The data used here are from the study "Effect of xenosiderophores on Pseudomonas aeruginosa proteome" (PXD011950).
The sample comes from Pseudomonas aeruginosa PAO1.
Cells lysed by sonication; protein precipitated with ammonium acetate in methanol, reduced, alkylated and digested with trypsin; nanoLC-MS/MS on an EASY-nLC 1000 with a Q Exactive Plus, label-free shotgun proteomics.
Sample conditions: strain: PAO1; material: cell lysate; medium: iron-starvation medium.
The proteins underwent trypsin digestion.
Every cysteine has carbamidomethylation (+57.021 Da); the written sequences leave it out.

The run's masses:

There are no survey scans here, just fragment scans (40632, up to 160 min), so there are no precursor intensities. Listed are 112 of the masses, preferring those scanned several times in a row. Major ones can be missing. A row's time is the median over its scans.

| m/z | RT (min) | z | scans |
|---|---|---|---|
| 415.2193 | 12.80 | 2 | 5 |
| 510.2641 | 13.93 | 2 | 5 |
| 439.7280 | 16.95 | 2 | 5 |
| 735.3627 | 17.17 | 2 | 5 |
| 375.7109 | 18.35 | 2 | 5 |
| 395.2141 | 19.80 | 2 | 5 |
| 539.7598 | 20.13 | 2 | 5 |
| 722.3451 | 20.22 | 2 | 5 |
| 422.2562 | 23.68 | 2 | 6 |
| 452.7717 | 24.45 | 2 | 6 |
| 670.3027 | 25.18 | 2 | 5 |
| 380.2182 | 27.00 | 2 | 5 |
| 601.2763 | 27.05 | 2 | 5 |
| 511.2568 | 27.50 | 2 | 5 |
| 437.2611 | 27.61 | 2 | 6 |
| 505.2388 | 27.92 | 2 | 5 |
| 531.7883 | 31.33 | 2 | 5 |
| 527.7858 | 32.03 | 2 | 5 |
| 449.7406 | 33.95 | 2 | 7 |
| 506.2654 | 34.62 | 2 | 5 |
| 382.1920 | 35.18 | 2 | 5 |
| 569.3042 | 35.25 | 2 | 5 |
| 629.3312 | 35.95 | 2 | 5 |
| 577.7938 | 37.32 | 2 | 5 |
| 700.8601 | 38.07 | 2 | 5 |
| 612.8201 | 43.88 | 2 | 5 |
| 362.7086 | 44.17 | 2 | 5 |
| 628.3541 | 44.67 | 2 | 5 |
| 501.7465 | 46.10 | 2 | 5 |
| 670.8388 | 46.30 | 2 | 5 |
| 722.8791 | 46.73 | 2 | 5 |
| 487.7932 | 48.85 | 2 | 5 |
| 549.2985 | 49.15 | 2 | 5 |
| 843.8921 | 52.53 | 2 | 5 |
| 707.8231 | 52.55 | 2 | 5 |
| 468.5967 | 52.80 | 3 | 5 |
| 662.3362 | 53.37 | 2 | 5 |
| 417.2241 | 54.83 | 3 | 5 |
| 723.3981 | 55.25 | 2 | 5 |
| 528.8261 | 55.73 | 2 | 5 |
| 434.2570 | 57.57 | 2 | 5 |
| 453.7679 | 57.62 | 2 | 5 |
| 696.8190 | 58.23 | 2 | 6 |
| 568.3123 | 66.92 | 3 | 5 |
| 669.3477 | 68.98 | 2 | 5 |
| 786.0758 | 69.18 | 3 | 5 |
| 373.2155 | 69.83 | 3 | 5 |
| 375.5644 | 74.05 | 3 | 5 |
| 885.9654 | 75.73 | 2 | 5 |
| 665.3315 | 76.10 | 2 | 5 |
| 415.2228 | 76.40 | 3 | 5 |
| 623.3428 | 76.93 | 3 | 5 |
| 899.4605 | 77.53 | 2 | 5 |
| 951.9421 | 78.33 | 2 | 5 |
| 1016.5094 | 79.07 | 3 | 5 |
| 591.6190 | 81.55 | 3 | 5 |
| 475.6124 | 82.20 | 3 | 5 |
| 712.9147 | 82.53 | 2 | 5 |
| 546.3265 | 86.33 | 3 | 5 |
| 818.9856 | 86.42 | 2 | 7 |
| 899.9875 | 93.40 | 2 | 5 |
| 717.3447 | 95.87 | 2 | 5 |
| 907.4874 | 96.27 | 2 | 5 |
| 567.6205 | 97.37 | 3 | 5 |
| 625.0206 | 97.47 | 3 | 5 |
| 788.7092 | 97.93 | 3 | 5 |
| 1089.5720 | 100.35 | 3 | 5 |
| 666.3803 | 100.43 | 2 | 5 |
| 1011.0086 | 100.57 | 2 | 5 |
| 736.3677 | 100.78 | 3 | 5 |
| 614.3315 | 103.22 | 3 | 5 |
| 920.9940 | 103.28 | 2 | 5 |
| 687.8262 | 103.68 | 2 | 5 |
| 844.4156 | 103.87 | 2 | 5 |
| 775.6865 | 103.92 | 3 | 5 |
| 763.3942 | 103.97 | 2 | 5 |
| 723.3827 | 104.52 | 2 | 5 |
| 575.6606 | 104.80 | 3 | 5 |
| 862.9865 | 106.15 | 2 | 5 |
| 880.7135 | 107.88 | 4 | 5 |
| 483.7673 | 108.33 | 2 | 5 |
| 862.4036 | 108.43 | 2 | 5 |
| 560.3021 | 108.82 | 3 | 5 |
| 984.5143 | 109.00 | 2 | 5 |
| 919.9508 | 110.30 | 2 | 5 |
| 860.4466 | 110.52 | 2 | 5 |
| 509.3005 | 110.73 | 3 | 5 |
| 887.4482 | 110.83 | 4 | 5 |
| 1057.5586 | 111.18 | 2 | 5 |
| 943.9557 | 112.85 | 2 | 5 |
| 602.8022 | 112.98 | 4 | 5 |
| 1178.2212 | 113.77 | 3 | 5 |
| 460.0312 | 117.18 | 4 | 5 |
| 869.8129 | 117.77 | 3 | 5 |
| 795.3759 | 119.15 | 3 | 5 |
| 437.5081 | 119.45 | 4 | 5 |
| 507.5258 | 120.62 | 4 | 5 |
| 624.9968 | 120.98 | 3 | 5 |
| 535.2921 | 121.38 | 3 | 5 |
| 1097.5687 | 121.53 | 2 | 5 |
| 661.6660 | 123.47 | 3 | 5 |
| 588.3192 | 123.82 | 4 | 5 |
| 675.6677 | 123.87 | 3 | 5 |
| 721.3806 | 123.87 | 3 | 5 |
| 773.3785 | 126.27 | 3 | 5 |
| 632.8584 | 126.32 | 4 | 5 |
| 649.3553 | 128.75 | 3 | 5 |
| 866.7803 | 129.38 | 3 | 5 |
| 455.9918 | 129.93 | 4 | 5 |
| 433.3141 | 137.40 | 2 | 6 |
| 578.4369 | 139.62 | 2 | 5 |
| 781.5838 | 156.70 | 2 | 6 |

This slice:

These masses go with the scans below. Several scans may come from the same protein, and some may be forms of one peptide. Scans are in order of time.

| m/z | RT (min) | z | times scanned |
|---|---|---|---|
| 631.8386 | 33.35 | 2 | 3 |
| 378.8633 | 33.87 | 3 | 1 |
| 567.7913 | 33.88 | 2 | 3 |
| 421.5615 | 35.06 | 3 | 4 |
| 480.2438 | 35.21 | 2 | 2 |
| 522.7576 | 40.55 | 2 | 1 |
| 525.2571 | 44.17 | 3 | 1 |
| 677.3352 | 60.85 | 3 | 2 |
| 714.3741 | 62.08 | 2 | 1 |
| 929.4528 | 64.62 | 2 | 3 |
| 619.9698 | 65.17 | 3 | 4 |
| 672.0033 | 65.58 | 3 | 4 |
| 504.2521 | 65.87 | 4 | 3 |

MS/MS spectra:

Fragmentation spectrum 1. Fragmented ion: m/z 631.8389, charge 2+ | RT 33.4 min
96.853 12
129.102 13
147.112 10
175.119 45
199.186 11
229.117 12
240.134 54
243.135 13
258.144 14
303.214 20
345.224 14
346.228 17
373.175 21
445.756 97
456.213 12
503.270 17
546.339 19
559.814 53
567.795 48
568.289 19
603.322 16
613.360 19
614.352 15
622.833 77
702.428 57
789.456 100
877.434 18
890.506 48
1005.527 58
Leading candidate: GSLDTSGVKDRK (near certain, 99%)
Assignments: 147.112 y1; 303.214 y2; 546.339 y4; 702.428 y6; 789.456 y7; 890.506 y8; 445.756 y8++; 1005.527 y9; 503.270 y9++; 559.814 y10++; 603.322 y11++; 258.144 b3; 373.175 b4; 129.102 y1-H2O; 240.134 b3-H2O; 456.213 b5-H2O; 622.833 parent-H2O++; 229.117 int(LD)

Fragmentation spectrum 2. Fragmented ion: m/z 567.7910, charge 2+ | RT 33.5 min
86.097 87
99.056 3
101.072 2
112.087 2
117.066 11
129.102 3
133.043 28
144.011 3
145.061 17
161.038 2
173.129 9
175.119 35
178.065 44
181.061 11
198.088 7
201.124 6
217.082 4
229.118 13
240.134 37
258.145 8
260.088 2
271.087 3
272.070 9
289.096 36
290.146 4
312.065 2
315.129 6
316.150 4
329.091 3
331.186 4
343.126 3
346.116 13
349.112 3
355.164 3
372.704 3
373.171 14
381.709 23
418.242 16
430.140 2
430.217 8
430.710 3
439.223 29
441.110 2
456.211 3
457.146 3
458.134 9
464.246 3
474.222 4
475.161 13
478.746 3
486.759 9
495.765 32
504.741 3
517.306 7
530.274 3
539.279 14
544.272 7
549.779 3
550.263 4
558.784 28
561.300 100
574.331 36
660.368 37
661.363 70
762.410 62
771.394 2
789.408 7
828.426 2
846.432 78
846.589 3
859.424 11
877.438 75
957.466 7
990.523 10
Against scan 1, this peptide measures about 128.10 Da lighter. Recurring here: that scan's b3 and b4. Shifted by that mass: scan 1's y2 to 175.119 (y1 here), y4 to 418.242 (y3 here), y6 to 574.331 (y5 here), y7 to 661.363 (y6 here), y8 to 762.410 (y7 here).
Leading candidate: GSLDTSGVKDR (near certain, 99%)
Assignments: 175.119 y1; 290.146 y2; 418.242 y3; 517.306 y4; 574.331 y5; 661.363 y6; 331.186 y6++; 762.410 y7; 381.709 y7++; 877.438 y8; 439.223 y8++; 990.523 y9; 495.765 y9++; 539.279 y10++; 145.061 b2; 258.145 b3; 373.171 b4; 474.222 b5; 372.704 y7-H2O++; 859.424 y8-H2O; 430.217 y8-H2O++; 430.710 y8-NH3++; 486.759 y9-H2O++; 530.274 y10-H2O++; 240.134 b3-H2O; 355.164 b4-H2O; 456.211 b5-H2O; 117.066 a2; 558.784 parent-H2O++; 173.129 int(SL-CO); 201.124 int(SL); 217.082 int(DT); 229.118 int(LD); 316.150 int(SLD); 86.097 Imm-L/I; 112.087 Imm-R-NH3
Looks chimeric with: CQGEVPSTTR, 2+, precursor 567.76. Ions: 289.096 b2; 346.116 b3; 464.246 y4; 475.161 b4; 561.300 y5; 660.368 y6; 789.408 y7; 846.432 y8

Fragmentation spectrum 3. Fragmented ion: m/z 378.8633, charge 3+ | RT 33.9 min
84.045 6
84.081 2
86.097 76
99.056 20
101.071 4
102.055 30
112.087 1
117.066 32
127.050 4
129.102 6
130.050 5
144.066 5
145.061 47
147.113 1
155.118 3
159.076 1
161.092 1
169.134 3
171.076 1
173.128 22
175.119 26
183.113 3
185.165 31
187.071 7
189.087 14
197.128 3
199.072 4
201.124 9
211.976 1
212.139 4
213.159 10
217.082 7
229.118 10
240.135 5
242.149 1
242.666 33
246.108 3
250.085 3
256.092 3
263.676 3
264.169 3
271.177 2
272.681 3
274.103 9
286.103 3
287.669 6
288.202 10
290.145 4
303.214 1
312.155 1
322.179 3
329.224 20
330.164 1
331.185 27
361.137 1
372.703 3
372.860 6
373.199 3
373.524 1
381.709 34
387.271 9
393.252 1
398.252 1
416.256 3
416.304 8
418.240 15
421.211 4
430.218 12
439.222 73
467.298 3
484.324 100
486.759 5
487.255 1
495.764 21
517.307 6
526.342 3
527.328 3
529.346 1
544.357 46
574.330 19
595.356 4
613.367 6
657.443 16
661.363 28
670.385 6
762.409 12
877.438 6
The same neutral mass as scan 2, at another charge and at about the same time. Recurring here: that scan's y5, y6, y6++, y7, y7++, y8, y8++ and y9++.
Leading candidate: GSLDTSGVKDR (near certain, 99%)
Assignments: 175.119 y1; 290.145 y2; 418.240 y3; 517.307 y4; 574.330 y5; 287.669 y5++; 661.363 y6; 331.185 y6++; 762.409 y7; 381.709 y7++; 877.438 y8; 439.222 y8++; 495.764 y9++; 145.061 b2; 322.179 y6-H2O++; 372.703 y7-H2O++; 373.199 y7-NH3++; 430.218 y8-H2O++; 486.759 y9-H2O++; 487.255 y9-NH3++; 127.050 b2-H2O; 240.135 b3-H2O; 117.066 a2; 372.860 parent-H2O+++; 161.092 int(TS-CO); 171.076 int(TS-H2O); 173.128 int(SL-CO); 183.113 int(SL-H2O); 189.087 int(TS); 199.072 int(DT-H2O); 201.124 int(SL); 217.082 int(DT); 229.118 int(LD); 246.108 int(TSG); 312.155 int(LDT-H2O); 330.164 int(LDT); 361.137 int(DTSG); 84.081 Imm-K-NH3; 86.097 Imm-L/I; 112.087 Imm-R-NH3
Looks chimeric with: SGEPVIR, 2+, precursor 379.21. Ions: 274.103 b3; 288.202 y2; 387.271 y3; 484.324 y4; 613.367 y5; 670.385 y6

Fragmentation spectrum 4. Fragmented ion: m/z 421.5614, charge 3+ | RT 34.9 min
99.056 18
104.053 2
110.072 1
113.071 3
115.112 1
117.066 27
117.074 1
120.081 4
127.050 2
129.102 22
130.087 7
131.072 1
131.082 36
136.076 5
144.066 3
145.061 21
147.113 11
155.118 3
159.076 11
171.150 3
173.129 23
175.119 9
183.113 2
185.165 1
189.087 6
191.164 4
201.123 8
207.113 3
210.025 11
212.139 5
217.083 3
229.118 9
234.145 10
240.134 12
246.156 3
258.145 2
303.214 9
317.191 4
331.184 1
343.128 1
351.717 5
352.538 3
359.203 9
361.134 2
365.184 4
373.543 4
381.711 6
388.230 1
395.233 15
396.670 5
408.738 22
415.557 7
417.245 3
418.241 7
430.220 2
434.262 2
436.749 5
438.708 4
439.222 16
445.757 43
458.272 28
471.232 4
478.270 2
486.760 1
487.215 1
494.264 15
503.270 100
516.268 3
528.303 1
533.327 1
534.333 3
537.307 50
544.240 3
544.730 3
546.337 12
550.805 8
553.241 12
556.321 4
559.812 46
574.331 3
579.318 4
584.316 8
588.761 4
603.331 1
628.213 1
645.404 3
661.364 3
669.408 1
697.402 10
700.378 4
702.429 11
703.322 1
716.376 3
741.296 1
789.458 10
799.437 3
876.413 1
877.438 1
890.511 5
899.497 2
The same neutral mass as scan 1, in a different charge state, but 2 min later. Shared peaks include scan 1's y4, y6, y7, y8, y8++, y9++, y10++ and y11++.
Leading candidate: GSLDTSGVKDRK (near certain, 99%)
Assignments: 147.113 y1; 303.214 y2; 418.241 y3; 546.337 y4; 645.404 y5; 702.429 y6; 351.717 y6++; 789.458 y7; 395.233 y7++; 890.511 y8; 445.757 y8++; 503.270 y9++; 559.812 y10++; 373.543 y10+++; 603.331 y11++; 145.061 b2; 258.145 b3; 129.102 y1-H2O; 130.087 y1-NH3; 436.749 y8-H2O++; 494.264 y9-H2O++; 550.805 y10-H2O++; 127.050 b2-H2O; 240.134 b3-H2O; 117.066 a2; 415.557 parent-H2O+++; 173.129 int(SL-CO); 183.113 int(SL-H2O); 189.087 int(TS); 201.123 int(SL); 217.083 int(DT); 229.118 int(LD); 361.134 int(DTSG)

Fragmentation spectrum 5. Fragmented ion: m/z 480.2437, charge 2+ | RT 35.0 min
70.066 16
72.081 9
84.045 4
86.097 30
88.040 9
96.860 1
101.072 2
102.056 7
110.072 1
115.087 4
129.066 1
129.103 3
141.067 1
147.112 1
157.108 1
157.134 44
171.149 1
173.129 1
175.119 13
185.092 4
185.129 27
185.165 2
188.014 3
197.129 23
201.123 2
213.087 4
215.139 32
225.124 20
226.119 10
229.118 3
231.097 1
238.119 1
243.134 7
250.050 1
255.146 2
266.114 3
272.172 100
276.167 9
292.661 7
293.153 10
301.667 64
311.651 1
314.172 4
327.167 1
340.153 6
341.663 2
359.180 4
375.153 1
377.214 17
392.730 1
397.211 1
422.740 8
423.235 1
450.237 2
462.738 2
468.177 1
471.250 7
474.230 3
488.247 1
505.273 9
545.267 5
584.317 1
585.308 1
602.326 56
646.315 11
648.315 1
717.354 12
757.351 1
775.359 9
Leading candidate: ALETASDPR (very likely, 95%)
Assignments: 175.119 y1; 272.172 y2; 474.230 y4; 545.267 y5; 646.315 y6; 775.359 y7; 185.129 b2; 314.172 b3; 157.108 y1-H2O; 255.146 y2-NH3; 757.351 y7-H2O; 397.211 b4-H2O; 157.134 a2; 185.092 int(DP-CO); 213.087 int(DP); 231.097 int(ET); 375.153 int(TASD); 70.066 Imm-P; 84.045 Imm-E-H2O; 86.097 Imm-L/I; 88.040 Imm-D; 102.056 Imm-E
Looks chimeric with: ELDPQTTR, 2+, precursor 480.24. Ions: 243.134 b2; 276.167 y2; 377.214 y3; 505.273 y4; 602.326 y5; 717.354 y6

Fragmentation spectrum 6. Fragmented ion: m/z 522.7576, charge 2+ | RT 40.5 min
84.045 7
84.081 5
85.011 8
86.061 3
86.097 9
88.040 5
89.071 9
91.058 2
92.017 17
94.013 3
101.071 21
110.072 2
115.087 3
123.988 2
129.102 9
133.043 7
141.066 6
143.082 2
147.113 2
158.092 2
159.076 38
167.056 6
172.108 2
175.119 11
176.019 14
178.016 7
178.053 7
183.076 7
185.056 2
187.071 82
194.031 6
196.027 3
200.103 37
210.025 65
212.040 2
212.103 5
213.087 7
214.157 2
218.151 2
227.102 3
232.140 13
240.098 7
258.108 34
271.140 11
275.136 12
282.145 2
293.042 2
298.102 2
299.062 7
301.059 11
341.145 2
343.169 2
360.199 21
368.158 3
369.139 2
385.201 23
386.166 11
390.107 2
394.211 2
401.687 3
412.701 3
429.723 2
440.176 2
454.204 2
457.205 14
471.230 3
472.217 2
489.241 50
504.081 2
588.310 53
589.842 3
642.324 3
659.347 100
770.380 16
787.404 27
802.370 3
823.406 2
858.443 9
Leading candidate: DAAQAVEQGR (near certain, 99%)
Assignments: 175.119 y1; 232.140 y2; 360.199 y3; 489.241 y4; 588.310 y5; 659.347 y6; 787.404 y7; 394.211 y7++; 858.443 y8; 429.723 y8++; 187.071 b2; 258.108 b3; 386.166 b4; 457.205 b5; 158.092 y1-NH3; 343.169 y3-NH3; 471.230 y4-H2O; 472.217 y4-NH3; 642.324 y6-NH3; 770.380 y7-NH3; 385.201 y7-H2O++; 240.098 b3-H2O; 368.158 b4-H2O; 369.139 b4-NH3; 440.176 b5-NH3; 88.040 a1; 159.076 a2; 115.087 int(AA-CO); 143.082 int(AA); 172.108 int(AQ-CO); 200.103 int(AQ); 271.140 int(AAQ); 84.045 Imm-E-H2O; 101.071 Imm-Q

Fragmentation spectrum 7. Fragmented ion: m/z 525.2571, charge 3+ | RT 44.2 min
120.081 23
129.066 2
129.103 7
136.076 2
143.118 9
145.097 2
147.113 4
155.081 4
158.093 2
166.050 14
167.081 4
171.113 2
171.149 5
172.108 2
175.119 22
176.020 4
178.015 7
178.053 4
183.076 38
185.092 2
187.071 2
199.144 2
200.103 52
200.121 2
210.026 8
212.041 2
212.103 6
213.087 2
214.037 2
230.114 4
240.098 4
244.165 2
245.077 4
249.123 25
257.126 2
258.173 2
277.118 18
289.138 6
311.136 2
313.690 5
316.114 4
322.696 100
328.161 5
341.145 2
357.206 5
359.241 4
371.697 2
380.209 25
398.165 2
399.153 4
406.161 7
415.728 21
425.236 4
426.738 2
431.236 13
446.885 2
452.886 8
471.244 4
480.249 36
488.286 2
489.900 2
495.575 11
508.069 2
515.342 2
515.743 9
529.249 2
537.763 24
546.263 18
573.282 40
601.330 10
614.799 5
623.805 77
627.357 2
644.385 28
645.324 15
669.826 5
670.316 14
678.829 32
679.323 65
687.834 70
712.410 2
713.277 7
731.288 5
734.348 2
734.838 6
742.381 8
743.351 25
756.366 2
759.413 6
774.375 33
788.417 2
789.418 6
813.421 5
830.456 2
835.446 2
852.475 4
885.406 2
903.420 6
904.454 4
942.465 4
Leading candidate: QAAGTALGEDDRDVR (very likely, 85%)
Assignments: 175.119 y1; 537.763 y9++; 573.282 y10++; 623.805 y11++; 687.834 y13++; 200.103 b2; 328.161 b4; 158.093 y1-NH3; 529.249 y9-NH3++; 614.799 y11-H2O++; 678.829 y13-H2O++; 679.323 y13-NH3++; 183.076 b2-NH3; 311.136 b4-NH3; 172.108 a2; 212.103 int(AGT-H2O); 230.114 int(AGT)
Looks chimeric with: FEEVDGQAR, 2+, precursor 525.75. Ions: 277.118 b2; 406.161 b3; 431.236 y4; 546.263 y5; 774.375 y7; 903.420 y8

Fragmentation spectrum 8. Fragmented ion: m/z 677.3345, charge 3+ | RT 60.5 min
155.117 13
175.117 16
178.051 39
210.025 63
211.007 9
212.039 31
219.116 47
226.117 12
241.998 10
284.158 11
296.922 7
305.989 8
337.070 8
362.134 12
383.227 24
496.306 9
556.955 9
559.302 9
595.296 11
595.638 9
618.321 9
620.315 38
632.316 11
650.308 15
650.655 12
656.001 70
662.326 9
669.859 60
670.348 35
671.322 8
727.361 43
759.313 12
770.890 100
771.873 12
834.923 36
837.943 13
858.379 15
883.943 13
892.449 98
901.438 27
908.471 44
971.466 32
Leading candidate: M(+15.99)VDKSDVPALQNCPQRR (very likely, 90%)
Assignments: 175.117 y1; 620.315 y10++; 669.859 y11++; 727.361 y12++; 770.890 y13++; 834.923 y14++; 556.955 y14+++; 892.449 y15++; 595.296 y15+++; 362.134 b3; 219.116 a2; 671.322 parent-H2O+++; 226.117 int(PQ)

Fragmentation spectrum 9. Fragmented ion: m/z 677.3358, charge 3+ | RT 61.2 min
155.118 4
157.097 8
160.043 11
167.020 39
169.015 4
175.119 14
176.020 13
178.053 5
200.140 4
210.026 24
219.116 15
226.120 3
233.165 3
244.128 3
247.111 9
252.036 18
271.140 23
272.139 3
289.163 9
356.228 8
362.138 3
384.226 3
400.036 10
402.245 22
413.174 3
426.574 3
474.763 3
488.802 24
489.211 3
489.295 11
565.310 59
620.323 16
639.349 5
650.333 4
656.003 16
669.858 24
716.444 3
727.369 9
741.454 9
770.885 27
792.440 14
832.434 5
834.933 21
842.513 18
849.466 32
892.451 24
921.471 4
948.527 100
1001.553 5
Same precursor as scan 8. The peaks in common include scan 8's b3, y1, y10++, y11++, y12++, y13++, y14++ and y15++.
Leading candidate: M(+15.99)VDKSDVPALQNCPQRR (very likely, 90%)
Assignments: 175.119 y1; 620.323 y10++; 669.858 y11++; 727.369 y12++; 770.885 y13++; 834.933 y14++; 892.451 y15++; 247.111 b2; 362.138 b3; 219.116 a2; 656.003 parent-CH4SO+++

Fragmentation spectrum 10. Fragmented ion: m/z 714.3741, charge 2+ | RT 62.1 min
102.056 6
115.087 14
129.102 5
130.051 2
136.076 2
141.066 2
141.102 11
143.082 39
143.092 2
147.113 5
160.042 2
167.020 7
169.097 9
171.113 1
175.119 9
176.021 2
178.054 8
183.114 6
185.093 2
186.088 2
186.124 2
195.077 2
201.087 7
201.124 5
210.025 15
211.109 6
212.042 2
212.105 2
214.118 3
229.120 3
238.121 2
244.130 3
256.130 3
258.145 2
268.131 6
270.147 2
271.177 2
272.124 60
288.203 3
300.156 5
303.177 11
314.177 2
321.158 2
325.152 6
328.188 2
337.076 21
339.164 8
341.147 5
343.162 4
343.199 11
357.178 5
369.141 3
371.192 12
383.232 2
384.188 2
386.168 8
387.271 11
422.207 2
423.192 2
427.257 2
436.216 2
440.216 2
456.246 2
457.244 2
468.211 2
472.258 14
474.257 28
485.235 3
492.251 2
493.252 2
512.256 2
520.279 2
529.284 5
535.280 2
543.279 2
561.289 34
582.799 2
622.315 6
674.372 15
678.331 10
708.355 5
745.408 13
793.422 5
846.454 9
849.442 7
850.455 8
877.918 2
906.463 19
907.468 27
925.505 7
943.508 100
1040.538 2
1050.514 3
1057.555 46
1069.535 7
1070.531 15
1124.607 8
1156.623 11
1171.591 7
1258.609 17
Leading candidate: AAEVNPTAISPTEK (near certain, 99%)
Assignments: 147.113 y1; 474.257 y4; 561.289 y5; 674.372 y6; 745.408 y7; 846.454 y8; 943.508 y9; 472.258 y9++; 1057.555 y10; 529.284 y10++; 1156.623 y11; 143.082 b2; 272.124 b3; 371.192 b4; 485.235 b5; 129.102 y1-H2O; 258.145 y2-H2O; 456.246 y4-H2O; 543.279 y5-H2O; 925.505 y9-H2O; 520.279 y10-H2O++; 468.211 b5-NH3; 849.442 b9-H2O; 115.087 a2; 244.130 a3; 343.199 a4; 457.244 a5; 183.114 int(IS-H2O); 185.093 int(SP); 186.124 int(VN-CO); 201.087 int(AE); 201.124 int(IS); 211.109 int(EV-H2O); 212.105 int(NP); 214.118 int(VN); 229.120 int(EV); 270.147 int(PTA); 300.156 int(AEV); 325.152 int(EVN-H2O); 343.162 int(EVN); 384.188 int(NPTA); 440.216 int(EVNP); 102.056 Imm-E

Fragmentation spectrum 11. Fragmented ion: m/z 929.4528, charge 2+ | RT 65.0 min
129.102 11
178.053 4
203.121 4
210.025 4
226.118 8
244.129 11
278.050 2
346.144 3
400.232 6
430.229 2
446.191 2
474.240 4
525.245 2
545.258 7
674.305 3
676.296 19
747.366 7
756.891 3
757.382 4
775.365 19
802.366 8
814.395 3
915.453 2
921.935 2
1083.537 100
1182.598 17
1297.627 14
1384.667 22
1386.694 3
Leading candidate: MVDKSDVPALQNCPQR (near certain, 99%)
Assignments: 400.232 y3; 674.305 y5; 802.366 y6; 915.453 y7; 1083.537 y9; 1182.598 y10; 1297.627 y11; 1384.667 y12; 756.891 y13++; 814.395 y14++; 346.144 b3; 474.240 b4; 676.296 b6; 775.365 b7; 203.121 a2; 226.118 int(PQ); 244.129 int(DK); 430.229 int(VDKS); 446.191 int(DKSD)

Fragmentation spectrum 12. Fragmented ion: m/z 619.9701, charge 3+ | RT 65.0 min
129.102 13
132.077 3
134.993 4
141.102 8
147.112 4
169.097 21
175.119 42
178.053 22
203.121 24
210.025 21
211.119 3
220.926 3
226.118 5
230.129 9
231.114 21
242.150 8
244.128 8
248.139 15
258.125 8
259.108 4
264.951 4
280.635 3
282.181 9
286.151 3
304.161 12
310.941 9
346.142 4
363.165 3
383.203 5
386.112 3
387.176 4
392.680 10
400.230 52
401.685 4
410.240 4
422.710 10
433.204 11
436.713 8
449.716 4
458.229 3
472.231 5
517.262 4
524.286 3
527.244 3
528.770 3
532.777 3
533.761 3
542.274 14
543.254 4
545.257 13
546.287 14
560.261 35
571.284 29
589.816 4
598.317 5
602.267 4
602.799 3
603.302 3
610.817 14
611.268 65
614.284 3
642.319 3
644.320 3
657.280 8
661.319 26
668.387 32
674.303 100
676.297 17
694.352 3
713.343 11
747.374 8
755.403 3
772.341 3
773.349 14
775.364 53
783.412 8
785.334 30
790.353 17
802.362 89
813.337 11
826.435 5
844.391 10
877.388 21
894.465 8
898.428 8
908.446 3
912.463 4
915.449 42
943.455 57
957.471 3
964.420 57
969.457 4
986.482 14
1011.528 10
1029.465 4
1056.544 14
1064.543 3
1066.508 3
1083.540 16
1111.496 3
The same neutral mass as scan 11, in a different charge state and at about the same time. Shared peaks include that scan's b3, b6, b7, y3, y5, y6, y7 and y9.
Leading candidate: MVDKSDVPALQNCPQR (near certain, 99%)
Assignments: 175.119 y1; 400.230 y3; 560.261 y4; 280.635 y4++; 674.303 y5; 802.362 y6; 401.685 y6++; 915.449 y7; 458.229 y7++; 986.482 y8; 1083.540 y9; 542.274 y9++; 231.114 b2; 346.142 b3; 676.297 b6; 775.364 b7; 436.713 b8++; 943.455 b9; 472.231 b9++; 1056.544 b10; 528.770 b10++; 286.151 y2-NH3; 383.203 y3-NH3; 657.280 y5-NH3; 785.334 y6-NH3; 898.428 y7-NH3; 449.716 y7-NH3++; 969.457 y8-NH3; 1066.508 y9-NH3; 533.761 y9-NH3++; 543.254 b5-H2O; 203.121 a2; 747.374 a7; 141.102 int(PA-CO); 169.097 int(PA); 226.118 int(PQ); 242.150 int(LQ); 244.128 int(DK); 282.181 int(PAL); 410.240 int(PALQ); 524.286 int(PALQN)

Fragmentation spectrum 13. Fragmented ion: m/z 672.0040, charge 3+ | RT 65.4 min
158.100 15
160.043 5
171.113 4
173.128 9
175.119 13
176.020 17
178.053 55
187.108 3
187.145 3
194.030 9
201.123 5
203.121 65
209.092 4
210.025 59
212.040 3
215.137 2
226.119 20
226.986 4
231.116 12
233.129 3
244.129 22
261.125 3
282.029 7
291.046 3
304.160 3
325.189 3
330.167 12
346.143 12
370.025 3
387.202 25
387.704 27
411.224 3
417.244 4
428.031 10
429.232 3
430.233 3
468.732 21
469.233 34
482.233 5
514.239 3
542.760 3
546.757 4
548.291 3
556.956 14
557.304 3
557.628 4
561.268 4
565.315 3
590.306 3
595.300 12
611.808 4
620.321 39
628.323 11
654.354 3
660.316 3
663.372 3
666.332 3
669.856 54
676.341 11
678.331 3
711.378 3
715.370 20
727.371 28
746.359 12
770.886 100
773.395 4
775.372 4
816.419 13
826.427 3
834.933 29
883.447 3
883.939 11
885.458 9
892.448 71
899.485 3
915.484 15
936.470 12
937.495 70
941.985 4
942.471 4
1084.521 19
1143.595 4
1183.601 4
Against scan 8, the neutral mass is about 15.99 Da lighter. The peaks in common include scan 8's y10++, y11++, y12++, y13++, y14++, y14+++, y15++ and y15+++. Moved by the same mass: that scan's b3 to 346.143.
Leading candidate: MVDKSDVPALQNCPQRR (near certain, 99%)
Assignments: 175.119 y1; 620.321 y10++; 669.856 y11++; 727.371 y12++; 770.886 y13++; 834.933 y14++; 556.956 y14+++; 892.448 y15++; 595.300 y15+++; 941.985 y16++; 628.323 y16+++; 231.116 b2; 346.143 b3; 561.268 b5; 775.372 b7; 611.808 y10-NH3++; 826.427 y14-NH3++; 883.447 y15-H2O++; 883.939 y15-NH3++; 203.121 a2; 666.332 parent-NH3+++; 226.119 int(PQ); 244.129 int(DK); 430.233 int(VDKS)

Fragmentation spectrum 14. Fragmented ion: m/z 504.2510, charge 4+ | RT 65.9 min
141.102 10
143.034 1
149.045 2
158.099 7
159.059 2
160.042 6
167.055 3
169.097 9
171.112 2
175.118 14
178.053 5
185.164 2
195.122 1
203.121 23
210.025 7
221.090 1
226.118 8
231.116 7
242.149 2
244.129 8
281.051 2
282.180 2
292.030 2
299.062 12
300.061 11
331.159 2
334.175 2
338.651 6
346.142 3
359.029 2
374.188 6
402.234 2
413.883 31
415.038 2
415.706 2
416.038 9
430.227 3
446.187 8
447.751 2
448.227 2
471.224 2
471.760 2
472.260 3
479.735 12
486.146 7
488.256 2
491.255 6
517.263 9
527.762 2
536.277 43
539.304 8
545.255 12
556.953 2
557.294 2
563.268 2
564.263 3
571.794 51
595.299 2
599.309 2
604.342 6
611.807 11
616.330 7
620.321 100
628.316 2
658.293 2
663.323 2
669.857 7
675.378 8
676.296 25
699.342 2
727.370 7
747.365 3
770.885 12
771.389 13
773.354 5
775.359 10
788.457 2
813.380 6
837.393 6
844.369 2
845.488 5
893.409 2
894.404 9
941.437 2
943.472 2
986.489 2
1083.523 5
Same neutral mass as scan 13, in a different charge state and at about the same time. Recurring here: that scan's y1, y10++, y11++, y12++, y13++, y14+++, y15+++ and y16+++.
Leading candidate: MVDKSDVPALQNCPQRR (very likely, 90%)
Assignments: 175.118 y1; 415.706 y6++; 479.735 y7++; 536.277 y8++; 571.794 y9++; 620.321 y10++; 413.883 y10+++; 669.857 y11++; 727.370 y12++; 770.885 y13++; 556.953 y14+++; 595.299 y15+++; 628.316 y16+++; 231.116 b2; 346.142 b3; 676.296 b6; 338.651 b6++; 775.359 b7; 539.304 y4-NH3; 813.380 y6-NH3; 941.437 y7-NH3; 471.224 y7-NH3++; 527.762 y8-NH3++; 611.807 y10-NH3++; 203.121 a2; 747.365 a7; 141.102 int(PA-CO); 169.097 int(PA); 226.118 int(PQ); 242.149 int(LQ); 244.129 int(DK); 282.180 int(PAL); 331.159 int(DKS); 430.227 int(VDKS); 446.187 int(DKSD); 771.389 y13++ isotope

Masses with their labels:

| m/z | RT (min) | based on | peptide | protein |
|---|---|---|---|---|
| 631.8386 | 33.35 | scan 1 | GSLDTSGVKDRK | rpsL |
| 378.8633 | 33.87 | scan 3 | GSLDTSGVKDR | rpsL |
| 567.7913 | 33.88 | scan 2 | GSLDTSGVKDR | rpsL |
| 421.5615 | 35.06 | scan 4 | GSLDTSGVKDRK | rpsL |
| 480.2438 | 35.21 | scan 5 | ALETASDPR | ggt |
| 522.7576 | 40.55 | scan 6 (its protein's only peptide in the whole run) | DAAQAVEQGR | Uncharacterized protein (B3G1C6) (rests on one peptide) |
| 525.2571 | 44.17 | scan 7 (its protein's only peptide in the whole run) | QAAGTALGEDDRDVR | DnaT DNA-binding domain-containing protein (A0A7M2ZKL7) (rests on one peptide) |
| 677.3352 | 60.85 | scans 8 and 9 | M(+15.99)VDKSDVPALQNCPQRR | rpsL |
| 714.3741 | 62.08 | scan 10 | AAEVNPTAISPTEK | ggt |
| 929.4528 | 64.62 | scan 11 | MVDKSDVPALQNCPQR | rpsL |
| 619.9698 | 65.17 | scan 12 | MVDKSDVPALQNCPQR | rpsL |
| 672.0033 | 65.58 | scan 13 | MVDKSDVPALQNCPQRR | rpsL |
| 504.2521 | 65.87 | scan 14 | MVDKSDVPALQNCPQRR | rpsL |

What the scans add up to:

- Scans 1, 2, 3, 4, 8, 9, 11, 12, 13 and 14: 4 peptides of Small ribosomal subunit protein uS12 (rpsL, Q9HWD0). These scans cover residues 15-31 and 100-111 of its 123 residues.
- Scans 5 and 10: 2 peptides of Glutathione hydrolase proenzyme (ggt, Q9I406). These scans cover residues 341-354 and 539-547 of its 557 residues.